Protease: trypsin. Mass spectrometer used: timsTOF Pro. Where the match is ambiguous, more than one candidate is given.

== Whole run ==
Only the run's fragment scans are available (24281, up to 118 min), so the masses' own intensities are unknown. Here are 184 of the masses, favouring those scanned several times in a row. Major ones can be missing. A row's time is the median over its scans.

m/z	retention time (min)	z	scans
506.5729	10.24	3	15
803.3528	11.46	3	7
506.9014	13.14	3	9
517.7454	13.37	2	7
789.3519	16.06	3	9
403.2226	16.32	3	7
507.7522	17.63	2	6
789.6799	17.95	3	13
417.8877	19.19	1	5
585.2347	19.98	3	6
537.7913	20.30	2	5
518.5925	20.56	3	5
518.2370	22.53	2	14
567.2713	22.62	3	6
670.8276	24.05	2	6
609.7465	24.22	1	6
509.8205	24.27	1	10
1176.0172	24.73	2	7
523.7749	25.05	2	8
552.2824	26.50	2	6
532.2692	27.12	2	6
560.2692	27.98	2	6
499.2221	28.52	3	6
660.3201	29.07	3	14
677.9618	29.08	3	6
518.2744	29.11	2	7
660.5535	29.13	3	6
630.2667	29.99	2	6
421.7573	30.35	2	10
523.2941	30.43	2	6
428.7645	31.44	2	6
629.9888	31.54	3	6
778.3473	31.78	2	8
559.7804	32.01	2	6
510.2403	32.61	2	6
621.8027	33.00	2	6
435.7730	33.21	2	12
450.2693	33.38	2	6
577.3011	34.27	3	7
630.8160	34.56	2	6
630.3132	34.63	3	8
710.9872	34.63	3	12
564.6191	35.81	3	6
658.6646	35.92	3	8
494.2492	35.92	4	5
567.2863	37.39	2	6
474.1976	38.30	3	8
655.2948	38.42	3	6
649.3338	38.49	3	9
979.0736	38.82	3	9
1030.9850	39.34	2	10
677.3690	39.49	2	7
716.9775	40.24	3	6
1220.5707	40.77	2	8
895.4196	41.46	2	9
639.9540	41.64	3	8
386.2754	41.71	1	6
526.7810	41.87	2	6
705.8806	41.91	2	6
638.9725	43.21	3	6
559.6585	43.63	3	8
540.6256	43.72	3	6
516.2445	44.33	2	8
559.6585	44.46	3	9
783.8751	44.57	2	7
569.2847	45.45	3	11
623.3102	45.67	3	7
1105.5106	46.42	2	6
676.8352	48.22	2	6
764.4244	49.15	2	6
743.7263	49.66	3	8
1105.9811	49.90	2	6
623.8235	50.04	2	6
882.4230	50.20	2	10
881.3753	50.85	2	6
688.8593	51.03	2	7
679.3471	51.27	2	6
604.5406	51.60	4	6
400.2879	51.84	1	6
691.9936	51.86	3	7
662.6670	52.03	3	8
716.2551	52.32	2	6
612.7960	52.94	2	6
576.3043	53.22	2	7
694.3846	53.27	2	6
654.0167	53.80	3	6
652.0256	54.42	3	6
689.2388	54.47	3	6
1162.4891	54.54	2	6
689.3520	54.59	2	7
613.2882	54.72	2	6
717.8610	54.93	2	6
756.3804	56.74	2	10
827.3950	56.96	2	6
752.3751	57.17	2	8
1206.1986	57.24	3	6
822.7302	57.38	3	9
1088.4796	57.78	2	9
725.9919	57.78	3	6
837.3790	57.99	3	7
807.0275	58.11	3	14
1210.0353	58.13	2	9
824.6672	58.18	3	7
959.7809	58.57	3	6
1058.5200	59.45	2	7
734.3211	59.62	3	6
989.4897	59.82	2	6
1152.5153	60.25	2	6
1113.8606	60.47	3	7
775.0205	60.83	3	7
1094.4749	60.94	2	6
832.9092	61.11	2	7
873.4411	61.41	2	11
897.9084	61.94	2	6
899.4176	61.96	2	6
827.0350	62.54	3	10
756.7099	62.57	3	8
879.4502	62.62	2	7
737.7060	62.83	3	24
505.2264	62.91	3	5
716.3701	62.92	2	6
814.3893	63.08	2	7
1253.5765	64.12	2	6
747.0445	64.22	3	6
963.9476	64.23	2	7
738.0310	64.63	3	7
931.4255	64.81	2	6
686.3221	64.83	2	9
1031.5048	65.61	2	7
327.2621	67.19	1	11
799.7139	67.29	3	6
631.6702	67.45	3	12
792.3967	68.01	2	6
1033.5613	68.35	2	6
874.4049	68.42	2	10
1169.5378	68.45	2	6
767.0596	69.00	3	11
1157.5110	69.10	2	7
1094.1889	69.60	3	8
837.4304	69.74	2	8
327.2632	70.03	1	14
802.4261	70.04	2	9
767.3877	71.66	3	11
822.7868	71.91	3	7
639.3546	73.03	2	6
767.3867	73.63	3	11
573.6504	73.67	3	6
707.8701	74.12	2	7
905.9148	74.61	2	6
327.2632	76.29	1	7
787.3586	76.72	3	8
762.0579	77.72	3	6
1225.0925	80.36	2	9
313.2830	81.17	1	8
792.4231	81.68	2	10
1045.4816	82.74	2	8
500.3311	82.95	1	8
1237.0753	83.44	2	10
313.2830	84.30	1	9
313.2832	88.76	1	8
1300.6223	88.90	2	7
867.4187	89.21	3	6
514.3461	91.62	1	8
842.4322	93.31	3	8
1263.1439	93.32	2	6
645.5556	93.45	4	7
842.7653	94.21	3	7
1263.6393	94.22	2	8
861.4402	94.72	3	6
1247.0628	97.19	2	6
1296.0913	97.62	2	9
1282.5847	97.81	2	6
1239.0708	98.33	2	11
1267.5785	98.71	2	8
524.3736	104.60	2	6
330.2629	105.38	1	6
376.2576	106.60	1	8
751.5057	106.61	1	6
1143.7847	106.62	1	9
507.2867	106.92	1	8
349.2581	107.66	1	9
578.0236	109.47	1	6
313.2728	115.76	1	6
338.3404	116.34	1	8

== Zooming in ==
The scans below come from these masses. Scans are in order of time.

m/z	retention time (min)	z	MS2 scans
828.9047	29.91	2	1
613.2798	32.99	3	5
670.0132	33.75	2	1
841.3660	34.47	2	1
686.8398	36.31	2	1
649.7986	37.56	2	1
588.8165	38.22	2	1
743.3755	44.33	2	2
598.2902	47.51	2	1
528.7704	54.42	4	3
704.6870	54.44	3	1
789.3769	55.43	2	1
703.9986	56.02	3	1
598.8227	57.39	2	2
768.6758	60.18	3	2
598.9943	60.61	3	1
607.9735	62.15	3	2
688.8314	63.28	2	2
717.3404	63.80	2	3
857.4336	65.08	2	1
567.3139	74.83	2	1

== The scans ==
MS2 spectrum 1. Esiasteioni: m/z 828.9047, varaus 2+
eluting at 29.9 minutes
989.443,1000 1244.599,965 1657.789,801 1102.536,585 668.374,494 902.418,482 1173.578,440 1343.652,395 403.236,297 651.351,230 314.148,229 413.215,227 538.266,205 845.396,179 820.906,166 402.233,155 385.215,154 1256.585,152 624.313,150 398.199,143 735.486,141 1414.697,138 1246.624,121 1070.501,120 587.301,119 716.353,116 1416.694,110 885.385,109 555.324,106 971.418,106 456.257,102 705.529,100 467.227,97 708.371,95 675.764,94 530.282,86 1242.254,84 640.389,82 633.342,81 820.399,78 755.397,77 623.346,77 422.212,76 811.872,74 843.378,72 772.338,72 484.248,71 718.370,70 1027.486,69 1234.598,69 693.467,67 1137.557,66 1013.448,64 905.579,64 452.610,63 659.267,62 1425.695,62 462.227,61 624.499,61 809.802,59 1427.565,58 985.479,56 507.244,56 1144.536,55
Putative IDs:
#1 NQAVAALSGEEGQPSAK (high)
Annotated peaks: 314.148 b3 | 385.215 y4-NH3 | 402.233 y4 | 413.215 b4 | 456.257 a5 | 467.227 b5-NH3 | 484.248 b5 | 538.266 b6-NH3 | 587.301 y12²⁺ | 651.351 b7-NH3 | 668.374 b7 | 716.353 y7 | 755.397 b8 | 820.399 prec-NH3²⁺ | 845.396 y8 | 885.385 y9-NH3 | 902.418 y9 | 989.443 y10 | 1070.501 b11 | 1102.536 y11 | 1173.578 y12 | 1244.599 y13 | 1414.697 y15

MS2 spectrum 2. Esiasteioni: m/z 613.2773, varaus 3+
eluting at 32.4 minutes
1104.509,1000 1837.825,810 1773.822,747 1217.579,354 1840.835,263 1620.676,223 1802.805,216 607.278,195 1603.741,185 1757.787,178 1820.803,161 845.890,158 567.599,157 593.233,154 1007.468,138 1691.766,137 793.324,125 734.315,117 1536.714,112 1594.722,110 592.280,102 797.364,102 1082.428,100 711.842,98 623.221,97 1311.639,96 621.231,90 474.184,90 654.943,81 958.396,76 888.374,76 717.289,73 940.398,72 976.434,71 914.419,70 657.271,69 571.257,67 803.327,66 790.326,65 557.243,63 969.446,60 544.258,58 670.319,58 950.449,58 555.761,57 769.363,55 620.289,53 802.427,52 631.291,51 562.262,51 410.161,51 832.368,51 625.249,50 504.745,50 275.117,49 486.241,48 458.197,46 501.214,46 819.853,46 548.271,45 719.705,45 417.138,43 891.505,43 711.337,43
Putative IDs:
#1 M(+15.99)PGDGFIPGSDKGDTEAK (high)
Annotated peaks: 417.138 b4 | 544.258 y11-NH3²⁺ | 593.233 a6 | 607.278 prec-H2O³⁺ | 620.289 y6 | 621.231 b6 | 670.319 b7-CH4SO | 711.337 y14²⁺ | 734.315 b7 | 797.364 y16²⁺ | 845.890 y17²⁺ | 888.374 b9 | 950.449 y9 | 1007.468 y10 | 1104.509 y11 | 1217.579 y12 | 1536.714 y15 | 1620.676 b16 | 1837.825 prec

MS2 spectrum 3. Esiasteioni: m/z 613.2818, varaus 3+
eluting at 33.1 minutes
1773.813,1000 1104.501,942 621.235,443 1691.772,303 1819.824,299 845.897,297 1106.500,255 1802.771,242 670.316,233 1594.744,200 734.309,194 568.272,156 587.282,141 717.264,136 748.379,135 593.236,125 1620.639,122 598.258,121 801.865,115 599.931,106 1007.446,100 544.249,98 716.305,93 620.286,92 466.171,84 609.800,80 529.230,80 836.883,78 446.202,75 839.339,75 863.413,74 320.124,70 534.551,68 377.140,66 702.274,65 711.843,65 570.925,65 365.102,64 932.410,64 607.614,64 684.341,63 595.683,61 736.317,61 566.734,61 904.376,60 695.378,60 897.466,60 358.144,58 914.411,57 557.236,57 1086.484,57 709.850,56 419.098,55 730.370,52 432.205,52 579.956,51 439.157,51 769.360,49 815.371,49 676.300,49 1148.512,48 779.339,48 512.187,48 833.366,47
Same precursor as scan 2. The peaks in common include that scan's b6, b7, y6, y10, y11 and y17²⁺.
Putative IDs:
#1 M(+15.99)PGDGFIPGSDKGDTEAK (fairly high)
Annotated peaks: 320.124 internal DGF | 377.140 internal GDGF | 432.205 y8²⁺ | 544.249 y11-NH3²⁺ | 557.236 b6-CH4SO | 587.282 internal PGDGFI | 593.236 a6 | 607.614 prec-NH3³⁺ | 620.286 y6 | 621.235 b6 | 670.316 b7-CH4SO | 716.305 b7-H2O | 730.370 y7-H2O | 734.309 b7 | 748.379 y7 | 836.883 y17-H2O²⁺ | 845.897 y17²⁺ | 863.413 y8 | 932.410 y9-H2O | 1007.446 y10 | 1086.484 y11-H2O | 1104.501 y11

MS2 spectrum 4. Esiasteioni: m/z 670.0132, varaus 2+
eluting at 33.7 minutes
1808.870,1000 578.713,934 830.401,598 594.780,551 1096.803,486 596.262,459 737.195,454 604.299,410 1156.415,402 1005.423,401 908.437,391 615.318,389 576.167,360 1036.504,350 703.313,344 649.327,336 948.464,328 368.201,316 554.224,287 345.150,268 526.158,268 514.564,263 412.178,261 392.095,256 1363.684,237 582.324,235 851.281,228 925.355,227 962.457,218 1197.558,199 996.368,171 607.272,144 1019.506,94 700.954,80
Putative IDs: no confident match

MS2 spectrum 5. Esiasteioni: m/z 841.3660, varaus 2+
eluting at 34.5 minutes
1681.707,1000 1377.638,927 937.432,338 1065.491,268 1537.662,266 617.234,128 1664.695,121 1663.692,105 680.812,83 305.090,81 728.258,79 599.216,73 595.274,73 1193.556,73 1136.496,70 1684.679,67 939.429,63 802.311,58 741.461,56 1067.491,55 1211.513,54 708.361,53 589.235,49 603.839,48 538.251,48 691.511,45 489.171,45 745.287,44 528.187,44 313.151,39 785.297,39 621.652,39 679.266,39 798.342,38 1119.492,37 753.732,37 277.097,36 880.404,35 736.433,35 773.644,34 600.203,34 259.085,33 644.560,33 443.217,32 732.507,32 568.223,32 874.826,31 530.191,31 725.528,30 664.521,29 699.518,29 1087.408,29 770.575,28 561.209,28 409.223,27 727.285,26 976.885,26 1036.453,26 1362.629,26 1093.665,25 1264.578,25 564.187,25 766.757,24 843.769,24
Putative IDs:
#1 SGC(+57.02)PSGAQGGDLGEFSR (high)
Annotated peaks: 277.097 a3 | 305.090 b3 | 313.151 internal PSGA | 409.223 y3 | 489.171 b5 | 528.187 b6-H2O | 538.251 y4 | 589.235 a7 | 595.274 y5 | 599.216 b7-H2O | 617.234 b7 | 680.812 y14-NH3²⁺ | 708.361 y6 | 727.285 b8-H2O | 728.258 b8-NH3 | 745.287 b8 | 785.297 b9-NH3 | 802.311 b9 | 880.404 y8 | 937.432 y9 | 1065.491 y10 | 1119.492 y11-NH3 | 1193.556 y12 | 1377.638 y14 | 1537.662 y15 | 1681.707 prec

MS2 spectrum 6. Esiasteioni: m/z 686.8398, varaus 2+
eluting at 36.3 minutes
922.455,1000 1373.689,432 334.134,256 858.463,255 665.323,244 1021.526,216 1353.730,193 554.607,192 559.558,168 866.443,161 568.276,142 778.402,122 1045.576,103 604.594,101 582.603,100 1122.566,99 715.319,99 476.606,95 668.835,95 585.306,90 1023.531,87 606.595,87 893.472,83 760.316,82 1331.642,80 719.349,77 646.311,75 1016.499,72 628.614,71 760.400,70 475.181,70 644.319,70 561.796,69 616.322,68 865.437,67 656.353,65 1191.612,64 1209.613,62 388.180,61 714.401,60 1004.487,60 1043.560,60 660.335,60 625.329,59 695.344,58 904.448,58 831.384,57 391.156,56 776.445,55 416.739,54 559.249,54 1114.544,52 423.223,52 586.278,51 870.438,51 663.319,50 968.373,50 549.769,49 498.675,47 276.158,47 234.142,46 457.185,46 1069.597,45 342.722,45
Putative IDs:
#1 YSTVGSLM(+15.99)GNLSK (high)
Annotated peaks: 234.142 y2 | 334.134 b3-H2O | 561.796 y11²⁺ | 665.323 y6 | 760.400 y7-H2O | 778.402 y7 | 858.463 y9-CH4SO | 865.437 y8 | 904.448 y9-H2O | 922.455 y9 | 1004.487 y10-NH3 | 1021.526 y10 | 1122.566 y11 | 1191.612 y12-H2O | 1209.613 y12

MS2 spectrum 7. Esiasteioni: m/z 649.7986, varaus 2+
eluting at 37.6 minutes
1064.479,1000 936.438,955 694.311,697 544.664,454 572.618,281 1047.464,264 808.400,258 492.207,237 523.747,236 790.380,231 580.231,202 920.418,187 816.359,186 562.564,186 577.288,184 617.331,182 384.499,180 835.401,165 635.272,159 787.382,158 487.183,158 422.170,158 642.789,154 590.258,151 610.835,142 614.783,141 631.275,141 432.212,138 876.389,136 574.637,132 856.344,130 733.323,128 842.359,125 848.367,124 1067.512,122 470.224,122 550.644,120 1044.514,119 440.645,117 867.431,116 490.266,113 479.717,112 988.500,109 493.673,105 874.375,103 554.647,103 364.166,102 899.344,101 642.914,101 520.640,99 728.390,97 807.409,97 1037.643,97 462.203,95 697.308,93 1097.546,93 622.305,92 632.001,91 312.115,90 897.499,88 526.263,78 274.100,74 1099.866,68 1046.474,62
Putative IDs:
#1 AYQEINEFER (fairly high)
Annotated peaks: 492.207 b4 | 523.747 y8-H2O²⁺ | 694.311 y5 | 790.380 y6-NH3 | 848.367 b7 | 936.438 y7 | 1046.474 y8-H2O | 1047.464 y8-NH3

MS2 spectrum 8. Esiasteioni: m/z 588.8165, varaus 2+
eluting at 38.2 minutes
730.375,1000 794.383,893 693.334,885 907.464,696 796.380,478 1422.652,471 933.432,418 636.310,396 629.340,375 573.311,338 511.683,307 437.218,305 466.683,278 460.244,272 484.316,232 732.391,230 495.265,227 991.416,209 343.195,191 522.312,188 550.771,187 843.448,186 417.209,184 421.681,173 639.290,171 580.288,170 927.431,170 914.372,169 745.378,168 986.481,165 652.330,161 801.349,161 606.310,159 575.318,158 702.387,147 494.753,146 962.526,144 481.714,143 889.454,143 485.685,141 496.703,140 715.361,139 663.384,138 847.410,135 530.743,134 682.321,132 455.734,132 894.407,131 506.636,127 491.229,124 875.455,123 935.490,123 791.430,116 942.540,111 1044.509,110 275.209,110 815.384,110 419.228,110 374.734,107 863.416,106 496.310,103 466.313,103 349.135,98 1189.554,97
Putative IDs:
#1 GIVLTGGGSM(+15.99)LR (medium)
Annotated peaks: 484.316 b5 | 495.265 y10-NH3²⁺ | 629.340 y7-CH4SO | 636.310 y6 | 693.334 y7 | 794.383 y8 | 889.454 b10 | 907.464 y9 | 942.540 y10-CH4SO

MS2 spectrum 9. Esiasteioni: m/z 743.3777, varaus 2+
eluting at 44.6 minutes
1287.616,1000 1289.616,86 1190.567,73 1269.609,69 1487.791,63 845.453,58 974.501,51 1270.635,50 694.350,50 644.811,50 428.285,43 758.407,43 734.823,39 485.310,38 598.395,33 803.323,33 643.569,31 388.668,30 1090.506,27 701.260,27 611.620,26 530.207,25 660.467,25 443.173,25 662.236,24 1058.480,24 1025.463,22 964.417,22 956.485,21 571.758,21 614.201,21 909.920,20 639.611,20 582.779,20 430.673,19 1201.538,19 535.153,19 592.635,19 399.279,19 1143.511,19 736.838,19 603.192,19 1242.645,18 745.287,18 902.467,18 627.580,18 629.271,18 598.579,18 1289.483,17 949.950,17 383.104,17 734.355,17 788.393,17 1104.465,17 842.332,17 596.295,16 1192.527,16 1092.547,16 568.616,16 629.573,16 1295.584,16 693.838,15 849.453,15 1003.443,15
Putative IDs:
#1 VVPTDESC(+57.02)LGPIAK (high)
Annotated peaks: 428.285 y4 | 443.173 internal PTDE | 485.310 y5 | 530.207 internal PTDES | 598.395 y6 | 693.838 y13²⁺ | 845.453 y8 | 956.485 y9-H2O | 974.501 y9 | 1058.480 b10 | 1190.567 y11 | 1269.609 y12-H2O | 1287.616 y12

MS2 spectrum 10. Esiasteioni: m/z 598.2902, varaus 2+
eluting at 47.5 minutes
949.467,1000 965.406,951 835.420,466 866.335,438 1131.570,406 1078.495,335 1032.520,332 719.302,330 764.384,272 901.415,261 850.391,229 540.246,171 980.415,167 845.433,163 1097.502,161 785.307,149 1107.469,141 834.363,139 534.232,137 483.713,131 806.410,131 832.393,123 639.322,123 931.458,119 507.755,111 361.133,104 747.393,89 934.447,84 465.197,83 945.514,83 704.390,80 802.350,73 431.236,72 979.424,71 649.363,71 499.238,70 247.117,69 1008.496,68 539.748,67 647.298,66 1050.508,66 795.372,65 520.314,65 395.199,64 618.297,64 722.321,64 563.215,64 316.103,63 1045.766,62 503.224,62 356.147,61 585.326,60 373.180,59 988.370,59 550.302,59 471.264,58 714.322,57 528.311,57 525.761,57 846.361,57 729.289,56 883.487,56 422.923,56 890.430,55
Putative IDs:
#1 VM(+15.99)NADRFDLV (high)
Annotated peaks: 539.748 b9²⁺ | 540.246 y9-NH3²⁺ | 649.363 y5 | 764.384 y6 | 835.420 y7 | 850.391 b7 | 901.415 b8-CH4SO | 931.458 y8-H2O | 949.467 y8 | 965.406 b8 | 1078.495 b9

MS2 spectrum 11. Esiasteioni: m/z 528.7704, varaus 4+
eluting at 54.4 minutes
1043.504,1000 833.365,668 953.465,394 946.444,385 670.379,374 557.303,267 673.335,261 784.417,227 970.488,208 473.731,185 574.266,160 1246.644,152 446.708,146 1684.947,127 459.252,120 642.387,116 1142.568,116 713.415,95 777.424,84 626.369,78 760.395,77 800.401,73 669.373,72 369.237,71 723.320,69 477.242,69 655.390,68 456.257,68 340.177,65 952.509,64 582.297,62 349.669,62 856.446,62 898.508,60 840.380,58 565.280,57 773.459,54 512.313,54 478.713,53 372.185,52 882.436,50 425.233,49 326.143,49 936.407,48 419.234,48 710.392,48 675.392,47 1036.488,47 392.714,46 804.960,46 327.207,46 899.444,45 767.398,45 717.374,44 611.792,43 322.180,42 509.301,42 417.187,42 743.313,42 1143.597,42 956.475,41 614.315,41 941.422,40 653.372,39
Putative IDs:
#1 AVRETLNADVPLC(+57.02)VDHFR (high)
Annotated peaks: 322.180 y2 | 327.207 b3 | 392.714 b7²⁺ | 417.187 y6²⁺ | 419.234 b8-H2O²⁺ | 425.233 internal DVPL | 456.257 b4 | 459.252 y3 | 473.731 y7²⁺ | 477.242 b9-NH3²⁺ | 557.303 b5 | 574.266 y4 | 642.387 a6 | 653.372 b6-NH3 | 670.379 b6 | 673.335 y5 | 767.398 b7-NH3 | 784.417 b7 | 833.365 y6 | 946.444 y7 | 953.465 b9-NH3 | 970.488 b9 | 1043.504 y8 | 1142.568 y9

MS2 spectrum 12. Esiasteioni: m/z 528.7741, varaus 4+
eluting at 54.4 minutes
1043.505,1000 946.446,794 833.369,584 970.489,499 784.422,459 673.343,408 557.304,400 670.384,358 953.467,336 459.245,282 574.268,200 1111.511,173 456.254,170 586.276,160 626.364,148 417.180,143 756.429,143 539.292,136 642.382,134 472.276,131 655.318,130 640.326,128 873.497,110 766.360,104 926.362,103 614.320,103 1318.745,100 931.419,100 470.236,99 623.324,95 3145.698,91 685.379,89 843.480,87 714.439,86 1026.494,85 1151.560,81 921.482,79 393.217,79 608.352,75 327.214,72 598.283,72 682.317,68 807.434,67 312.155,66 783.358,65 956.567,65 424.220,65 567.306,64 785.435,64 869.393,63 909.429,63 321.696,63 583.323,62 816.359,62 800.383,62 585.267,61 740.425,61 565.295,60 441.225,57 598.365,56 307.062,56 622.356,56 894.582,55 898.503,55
Same precursor as scan 11 and at about the same time. Shared peaks include that scan's b7, b9, y3, y4, y5, y6, y7 and y8.
Putative IDs:
#1 AVRETLNADVPLC(+57.02)VDHFR (high)
Annotated peaks: 312.155 internal DVP | 327.214 b3 | 456.254 b4 | 459.245 y3 | 539.292 b5-H2O | 557.304 b5 | 574.268 y4 | 585.267 internal PLC(+57.02)VD | 655.318 y5-H2O | 670.384 b6 | 673.343 y5 | 756.429 a7 | 784.422 b7 | 833.369 y6 | 946.446 y7 | 953.467 b9-NH3 | 970.489 b9 | 1026.494 y8-NH3 | 1043.505 y8

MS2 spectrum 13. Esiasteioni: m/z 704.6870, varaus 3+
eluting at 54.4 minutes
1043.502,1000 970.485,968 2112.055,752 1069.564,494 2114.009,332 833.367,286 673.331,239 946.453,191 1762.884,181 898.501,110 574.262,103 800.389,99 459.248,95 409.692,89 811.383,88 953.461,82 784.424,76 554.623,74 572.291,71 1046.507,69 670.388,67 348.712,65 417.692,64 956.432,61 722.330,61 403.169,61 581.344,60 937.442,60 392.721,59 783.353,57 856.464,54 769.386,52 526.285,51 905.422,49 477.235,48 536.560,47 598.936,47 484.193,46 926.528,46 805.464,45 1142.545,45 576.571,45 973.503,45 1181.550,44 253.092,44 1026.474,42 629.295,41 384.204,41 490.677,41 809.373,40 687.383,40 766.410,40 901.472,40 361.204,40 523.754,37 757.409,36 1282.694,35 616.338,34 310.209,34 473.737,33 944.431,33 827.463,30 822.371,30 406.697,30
Same neutral mass as scan 11, in a different charge state and at about the same time. Shared peaks include scan 11's b9, y3, y4, y5, y6, y7, y7²⁺ and y8.
Putative IDs:
#1 AVRETLNADVPLC(+57.02)VDHFR (high)
Annotated peaks: 253.092 internal DH | 310.209 internal VPL | 384.204 b7-NH3²⁺ | 392.721 b7²⁺ | 459.248 y3 | 473.737 y7²⁺ | 477.235 b9-NH3²⁺ | 526.285 b10-H2O²⁺ | 574.262 y4 | 629.295 y10²⁺ | 670.388 b6 | 673.331 y5 | 766.410 b7-H2O | 769.386 y13-H2O²⁺ | 784.424 b7 | 833.367 y6 | 946.453 y7 | 953.461 b9-NH3 | 970.485 b9 | 1026.474 y8-NH3 | 1043.502 y8 | 1069.564 b10 | 2112.055 prec

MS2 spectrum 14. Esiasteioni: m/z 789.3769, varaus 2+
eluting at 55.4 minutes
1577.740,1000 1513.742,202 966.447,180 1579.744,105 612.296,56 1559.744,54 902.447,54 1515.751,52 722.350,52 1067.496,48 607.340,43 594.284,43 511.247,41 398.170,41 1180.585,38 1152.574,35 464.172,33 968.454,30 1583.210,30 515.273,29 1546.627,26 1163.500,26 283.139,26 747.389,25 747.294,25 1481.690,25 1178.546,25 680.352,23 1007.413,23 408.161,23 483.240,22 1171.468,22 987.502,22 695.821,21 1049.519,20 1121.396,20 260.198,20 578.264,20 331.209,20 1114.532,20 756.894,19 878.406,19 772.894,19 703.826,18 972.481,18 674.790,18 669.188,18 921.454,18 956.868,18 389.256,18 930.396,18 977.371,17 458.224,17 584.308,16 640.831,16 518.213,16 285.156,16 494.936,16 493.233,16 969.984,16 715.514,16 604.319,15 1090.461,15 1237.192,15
Putative IDs:
#1 PGQDLTPM(+15.99)DAEFLK (fairly high)
Annotated peaks: 260.198 y2 | 283.139 b3 | 398.170 b4 | 493.233 b5-H2O | 511.247 b5 | 594.284 b6-H2O | 607.340 y5 | 612.296 b6 | 703.826 y12-NH3²⁺ | 966.447 y8 | 1067.496 y9 | 1180.585 y10 | 1577.740 prec

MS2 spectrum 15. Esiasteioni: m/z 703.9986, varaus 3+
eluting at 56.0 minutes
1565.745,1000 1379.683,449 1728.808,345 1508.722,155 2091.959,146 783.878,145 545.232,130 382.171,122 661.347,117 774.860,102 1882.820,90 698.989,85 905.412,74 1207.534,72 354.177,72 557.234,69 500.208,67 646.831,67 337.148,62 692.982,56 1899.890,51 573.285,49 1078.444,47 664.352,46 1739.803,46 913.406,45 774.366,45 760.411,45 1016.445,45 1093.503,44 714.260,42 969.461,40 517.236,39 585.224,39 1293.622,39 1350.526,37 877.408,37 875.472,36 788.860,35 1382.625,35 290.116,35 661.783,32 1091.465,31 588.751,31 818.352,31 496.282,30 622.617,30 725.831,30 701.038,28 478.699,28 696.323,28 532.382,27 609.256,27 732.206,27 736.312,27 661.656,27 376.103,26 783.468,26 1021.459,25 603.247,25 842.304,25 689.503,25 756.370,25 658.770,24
Putative IDs:
#1 (-17.03)-QVGNYGESFDRNVGEGSALK (fairly high)
Annotated peaks: 354.177 a4 | 382.171 b4 | 517.236 a5 | 545.232 b5 | 585.224 b6-NH3 | 646.831 y12²⁺ | 661.347 y7 | 714.260 b7-NH3 | 760.411 y8 | 774.366 y15-H2O²⁺ | 774.860 y15-NH3²⁺ | 818.352 b15²⁺ | 913.406 y17-NH3²⁺ | 1379.683 y13 | 1508.722 y14 | 1565.745 y15 | 1728.808 y16 | 1899.890 y18

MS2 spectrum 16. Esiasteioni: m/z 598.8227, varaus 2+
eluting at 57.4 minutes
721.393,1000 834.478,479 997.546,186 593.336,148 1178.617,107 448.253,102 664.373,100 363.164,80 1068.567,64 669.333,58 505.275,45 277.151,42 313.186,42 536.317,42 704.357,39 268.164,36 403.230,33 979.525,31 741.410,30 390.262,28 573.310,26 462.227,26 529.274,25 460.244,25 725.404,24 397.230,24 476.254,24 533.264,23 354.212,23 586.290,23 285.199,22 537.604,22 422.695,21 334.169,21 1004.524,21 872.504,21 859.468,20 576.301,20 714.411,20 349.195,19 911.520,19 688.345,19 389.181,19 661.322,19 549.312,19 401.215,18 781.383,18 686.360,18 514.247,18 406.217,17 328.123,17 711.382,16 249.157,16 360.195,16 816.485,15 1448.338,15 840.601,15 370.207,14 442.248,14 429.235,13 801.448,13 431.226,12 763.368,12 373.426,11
Putative IDs:
#1 GAAYLGAGFTIR (high)
Annotated peaks: 249.157 internal YL-CO | 277.151 internal YL | 363.164 b4 | 448.253 a5 | 476.254 b5 | 505.275 a6 | 533.264 b6 | 536.317 y4 | 576.301 y5-NH3 | 586.290 b7-H2O | 593.336 y5 | 661.322 b8 | 664.373 y6 | 704.357 y7-NH3 | 721.393 y7 | 834.478 y8 | 979.525 y9-H2O | 997.546 y9 | 1004.524 b11-H2O | 1068.567 y10

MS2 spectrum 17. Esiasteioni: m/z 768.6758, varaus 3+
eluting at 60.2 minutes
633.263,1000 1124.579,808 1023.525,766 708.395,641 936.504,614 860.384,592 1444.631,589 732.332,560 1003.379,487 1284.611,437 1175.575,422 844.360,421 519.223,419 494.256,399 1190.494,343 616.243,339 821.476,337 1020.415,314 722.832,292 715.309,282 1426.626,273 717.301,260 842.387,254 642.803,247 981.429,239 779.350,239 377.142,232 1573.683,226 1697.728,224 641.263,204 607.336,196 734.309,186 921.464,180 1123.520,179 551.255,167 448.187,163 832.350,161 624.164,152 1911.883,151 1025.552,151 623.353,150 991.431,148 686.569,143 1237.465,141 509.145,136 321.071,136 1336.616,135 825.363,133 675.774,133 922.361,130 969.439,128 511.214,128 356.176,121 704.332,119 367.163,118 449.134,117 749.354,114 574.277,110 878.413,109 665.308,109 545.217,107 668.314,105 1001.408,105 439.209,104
Putative IDs:
#1 M(+15.99)TQAANVQC(+57.02)C(+57.02)TSDITLAEFK (high)
Annotated peaks: 377.142 b3 | 448.187 b4 | 494.256 y4 | 509.145 internal C(+57.02)C(+57.02)TS | 519.223 b5 | 607.336 y5 | 616.243 b6-NH3 | 633.263 b6 | 642.803 y11²⁺ | 704.332 a7 | 708.395 y6 | 715.309 b7-NH3 | 722.832 y12²⁺ | 732.332 b7 | 821.476 y7 | 842.387 b8-H2O | 860.384 b8 | 936.504 y8 | 1003.379 b9-NH3 | 1020.415 b9 | 1023.525 y9 | 1124.579 y10 | 1284.611 y11 | 1426.626 y12-H2O | 1444.631 y12

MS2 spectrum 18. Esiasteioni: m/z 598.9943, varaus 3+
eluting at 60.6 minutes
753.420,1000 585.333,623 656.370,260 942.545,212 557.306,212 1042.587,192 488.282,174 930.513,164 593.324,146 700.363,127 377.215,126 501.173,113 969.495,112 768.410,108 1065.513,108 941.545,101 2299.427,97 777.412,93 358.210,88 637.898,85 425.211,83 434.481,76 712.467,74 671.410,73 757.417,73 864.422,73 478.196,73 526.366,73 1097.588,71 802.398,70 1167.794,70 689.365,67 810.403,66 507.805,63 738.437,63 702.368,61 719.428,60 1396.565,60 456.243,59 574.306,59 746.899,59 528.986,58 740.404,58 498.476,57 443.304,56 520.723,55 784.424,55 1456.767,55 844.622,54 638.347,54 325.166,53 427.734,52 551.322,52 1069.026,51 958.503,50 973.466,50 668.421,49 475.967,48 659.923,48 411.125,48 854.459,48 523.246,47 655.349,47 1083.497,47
Putative IDs:
#1 IKPFLINDTPAPAIER (fairly high)
Annotated peaks: 358.210 internal PFL | 377.215 y7²⁺ | 427.734 y8²⁺ | 456.243 internal LIND | 488.282 y4 | 585.333 y5 | 593.324 prec-NH3³⁺ | 638.347 y6-H2O | 655.349 y12²⁺ | 656.370 y6 | 700.363 internal PFLIND | 712.467 b6 | 753.420 y7 | 768.410 y14-H2O²⁺ | 777.412 y14²⁺ | 854.459 y8 | 941.545 b8 | 969.495 y9 | 1042.587 b9 | 1065.513 y10-H2O | 1456.767 y13

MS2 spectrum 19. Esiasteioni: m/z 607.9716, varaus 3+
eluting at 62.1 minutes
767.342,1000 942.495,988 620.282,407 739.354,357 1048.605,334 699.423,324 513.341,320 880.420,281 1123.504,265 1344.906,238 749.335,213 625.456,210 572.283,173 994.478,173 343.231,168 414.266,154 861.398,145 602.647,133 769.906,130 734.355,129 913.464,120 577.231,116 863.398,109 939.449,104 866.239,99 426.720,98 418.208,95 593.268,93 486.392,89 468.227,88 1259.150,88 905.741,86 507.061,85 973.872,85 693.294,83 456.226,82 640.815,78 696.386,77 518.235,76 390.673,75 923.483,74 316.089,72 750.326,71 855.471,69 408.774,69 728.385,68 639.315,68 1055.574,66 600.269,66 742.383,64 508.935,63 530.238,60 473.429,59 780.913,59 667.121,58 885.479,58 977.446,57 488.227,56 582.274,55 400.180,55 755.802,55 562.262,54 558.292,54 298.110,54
Putative IDs:
#1 ERYGNFIGGEWVAPVK (high)
Annotated peaks: 343.231 y3 | 414.266 y4 | 488.227 b4-H2O | 513.341 y5 | 562.262 b10²⁺ | 620.282 b5 | 699.423 y6 | 749.335 b6-H2O | 750.326 b6-NH3 | 767.342 b6 | 863.398 b7-NH3 | 880.420 b7 | 885.479 y8 | 942.495 y9 | 977.446 b9-NH3 | 994.478 b9 | 1055.574 y10 | 1123.504 b10

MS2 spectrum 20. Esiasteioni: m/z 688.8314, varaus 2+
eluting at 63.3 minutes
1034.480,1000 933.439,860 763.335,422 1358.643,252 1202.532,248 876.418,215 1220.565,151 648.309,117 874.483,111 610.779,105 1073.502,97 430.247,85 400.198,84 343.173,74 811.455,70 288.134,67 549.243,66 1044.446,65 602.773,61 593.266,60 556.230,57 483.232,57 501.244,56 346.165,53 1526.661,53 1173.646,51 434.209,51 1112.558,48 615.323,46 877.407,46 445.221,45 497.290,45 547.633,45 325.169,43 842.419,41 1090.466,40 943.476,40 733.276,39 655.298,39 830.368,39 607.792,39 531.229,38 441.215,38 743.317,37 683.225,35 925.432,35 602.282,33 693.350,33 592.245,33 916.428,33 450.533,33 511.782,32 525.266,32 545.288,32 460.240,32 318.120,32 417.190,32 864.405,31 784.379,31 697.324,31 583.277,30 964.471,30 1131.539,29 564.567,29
Putative IDs:
#1 GVWTGLDVDVC(+57.02)R (high)
Annotated peaks: 288.134 internal WT | 318.120 y2-NH3 | 325.169 b3-H2O | 343.173 b3 | 417.190 y3-NH3 | 434.209 y3 | 483.232 b5-H2O | 501.244 b5 | 531.229 y4-H2O | 549.243 y4 | 602.282 y10-NH3²⁺ | 610.779 y10²⁺ | 648.309 y5 | 763.335 y6 | 876.418 y7 | 916.428 y8-NH3 | 925.432 b9-H2O | 933.439 y8 | 1034.480 y9 | 1202.532 b11 | 1220.565 y10

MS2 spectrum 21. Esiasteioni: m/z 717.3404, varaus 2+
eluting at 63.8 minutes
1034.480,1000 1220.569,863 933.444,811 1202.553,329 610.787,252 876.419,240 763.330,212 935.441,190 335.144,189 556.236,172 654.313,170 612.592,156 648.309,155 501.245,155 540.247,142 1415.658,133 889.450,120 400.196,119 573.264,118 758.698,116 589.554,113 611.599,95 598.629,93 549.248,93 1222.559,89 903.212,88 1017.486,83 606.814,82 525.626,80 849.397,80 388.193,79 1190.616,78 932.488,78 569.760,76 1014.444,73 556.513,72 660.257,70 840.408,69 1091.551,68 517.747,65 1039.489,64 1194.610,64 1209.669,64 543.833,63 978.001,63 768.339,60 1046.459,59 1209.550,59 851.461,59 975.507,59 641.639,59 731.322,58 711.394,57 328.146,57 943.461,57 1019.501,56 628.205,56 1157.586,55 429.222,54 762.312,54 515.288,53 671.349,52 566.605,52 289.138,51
Relative to scan 20, this peptide measures about 57.02 Da heavier. Shared peaks include that scan's y4, y5, y6, y7, y8, y9, y10 and y10²⁺. Moved by the same mass: scan 20's b3 to 400.196.
Putative IDs:
#1 (+57.02)-GVWTGLDVDVC(+57.02)R (medium)
Annotated peaks: 335.144 y2 | 400.196 b3 | 501.245 b4 | 517.747 y9²⁺ | 540.247 b5-H2O | 549.248 y4 | 610.787 y10²⁺ | 648.309 y5 | 671.349 b6 | 763.330 y6 | 876.419 y7 | 933.444 y8 | 1034.480 y9 | 1202.553 y10-H2O | 1220.569 y10

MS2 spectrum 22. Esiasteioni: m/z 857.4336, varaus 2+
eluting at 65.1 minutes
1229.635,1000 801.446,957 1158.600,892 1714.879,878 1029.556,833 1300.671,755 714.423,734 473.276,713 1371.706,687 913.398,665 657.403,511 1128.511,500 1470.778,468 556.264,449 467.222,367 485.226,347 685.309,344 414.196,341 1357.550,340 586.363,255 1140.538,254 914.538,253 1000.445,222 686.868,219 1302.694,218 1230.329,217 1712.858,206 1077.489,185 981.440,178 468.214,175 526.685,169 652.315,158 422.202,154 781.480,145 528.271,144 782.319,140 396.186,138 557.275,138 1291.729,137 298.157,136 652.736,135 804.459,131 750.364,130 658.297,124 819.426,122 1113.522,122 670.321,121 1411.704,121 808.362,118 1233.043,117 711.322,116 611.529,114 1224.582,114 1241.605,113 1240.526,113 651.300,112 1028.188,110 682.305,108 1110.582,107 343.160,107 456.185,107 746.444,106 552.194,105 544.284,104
Putative IDs:
#1 ENVAAAEDLSGAIGLGAR (high)
Annotated peaks: 343.160 b3 | 396.186 b4-H2O | 414.196 b4 | 467.222 b5-H2O | 468.214 b5-NH3 | 473.276 y5 | 485.226 b5 | 528.271 a6 | 556.264 b6 | 586.363 y6 | 657.403 y7 | 685.309 b7 | 714.423 y8 | 782.319 b8-H2O | 801.446 y9 | 914.538 y10 | 1000.445 b10 | 1029.556 y11 | 1128.511 b12 | 1158.600 y12 | 1224.582 b13-NH3 | 1229.635 y13 | 1241.605 b13 | 1300.671 y14 | 1371.706 y15 | 1411.704 b15 | 1470.778 y16

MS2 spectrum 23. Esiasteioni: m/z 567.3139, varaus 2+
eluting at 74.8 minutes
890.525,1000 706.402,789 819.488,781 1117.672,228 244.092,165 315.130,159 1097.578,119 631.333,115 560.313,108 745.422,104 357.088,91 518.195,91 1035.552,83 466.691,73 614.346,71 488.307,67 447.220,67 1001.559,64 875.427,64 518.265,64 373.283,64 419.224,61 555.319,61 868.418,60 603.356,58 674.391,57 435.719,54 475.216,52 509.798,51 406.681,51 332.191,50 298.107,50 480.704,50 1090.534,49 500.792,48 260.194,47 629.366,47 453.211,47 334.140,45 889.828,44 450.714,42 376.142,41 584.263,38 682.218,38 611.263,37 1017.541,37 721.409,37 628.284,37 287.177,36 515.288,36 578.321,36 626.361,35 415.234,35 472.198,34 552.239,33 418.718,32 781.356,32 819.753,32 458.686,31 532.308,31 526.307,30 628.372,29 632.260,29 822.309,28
Putative IDs:
#1 DQAIFADLIK (high)
Annotated peaks: 244.092 b2 | 260.194 y2 | 298.107 b3-NH3 | 315.130 b3 | 334.140 internal FAD | 373.283 y3 | 447.220 internal IFAD | 488.307 y4 | 500.792 y9-H2O²⁺ | 509.798 y9²⁺ | 706.402 y6 | 819.488 y7 | 890.525 y8 | 1001.559 y9-NH3

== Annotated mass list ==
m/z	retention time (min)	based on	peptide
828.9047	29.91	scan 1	NQAVAALSGEEGQPSAK
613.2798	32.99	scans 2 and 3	M(+15.99)PGDGFIPGSDKGDTEAK
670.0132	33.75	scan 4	unknown
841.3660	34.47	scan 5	SGC(+57.02)PSGAQGGDLGEFSR
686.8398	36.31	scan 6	YSTVGSLM(+15.99)GNLSK
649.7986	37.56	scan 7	AYQEINEFER
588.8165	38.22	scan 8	GIVLTGGGSM(+15.99)LR (uncertain)
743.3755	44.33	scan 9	VVPTDESC(+57.02)LGPIAK
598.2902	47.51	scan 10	VM(+15.99)NADRFDLV
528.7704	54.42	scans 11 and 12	AVRETLNADVPLC(+57.02)VDHFR
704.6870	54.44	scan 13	AVRETLNADVPLC(+57.02)VDHFR
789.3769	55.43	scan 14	PGQDLTPM(+15.99)DAEFLK
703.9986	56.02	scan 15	(-17.03)-QVGNYGESFDRNVGEGSALK
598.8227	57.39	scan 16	GAAYLGAGFTIR
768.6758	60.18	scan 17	M(+15.99)TQAANVQC(+57.02)C(+57.02)TSDITLAEFK
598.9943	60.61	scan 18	IKPFLINDTPAPAIER
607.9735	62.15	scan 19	ERYGNFIGGEWVAPVK
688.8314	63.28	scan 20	GVWTGLDVDVC(+57.02)R
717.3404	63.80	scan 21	(+57.02)-GVWTGLDVDVC(+57.02)R (uncertain)
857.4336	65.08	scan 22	ENVAAAEDLSGAIGLGAR
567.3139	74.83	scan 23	DQAIFADLIK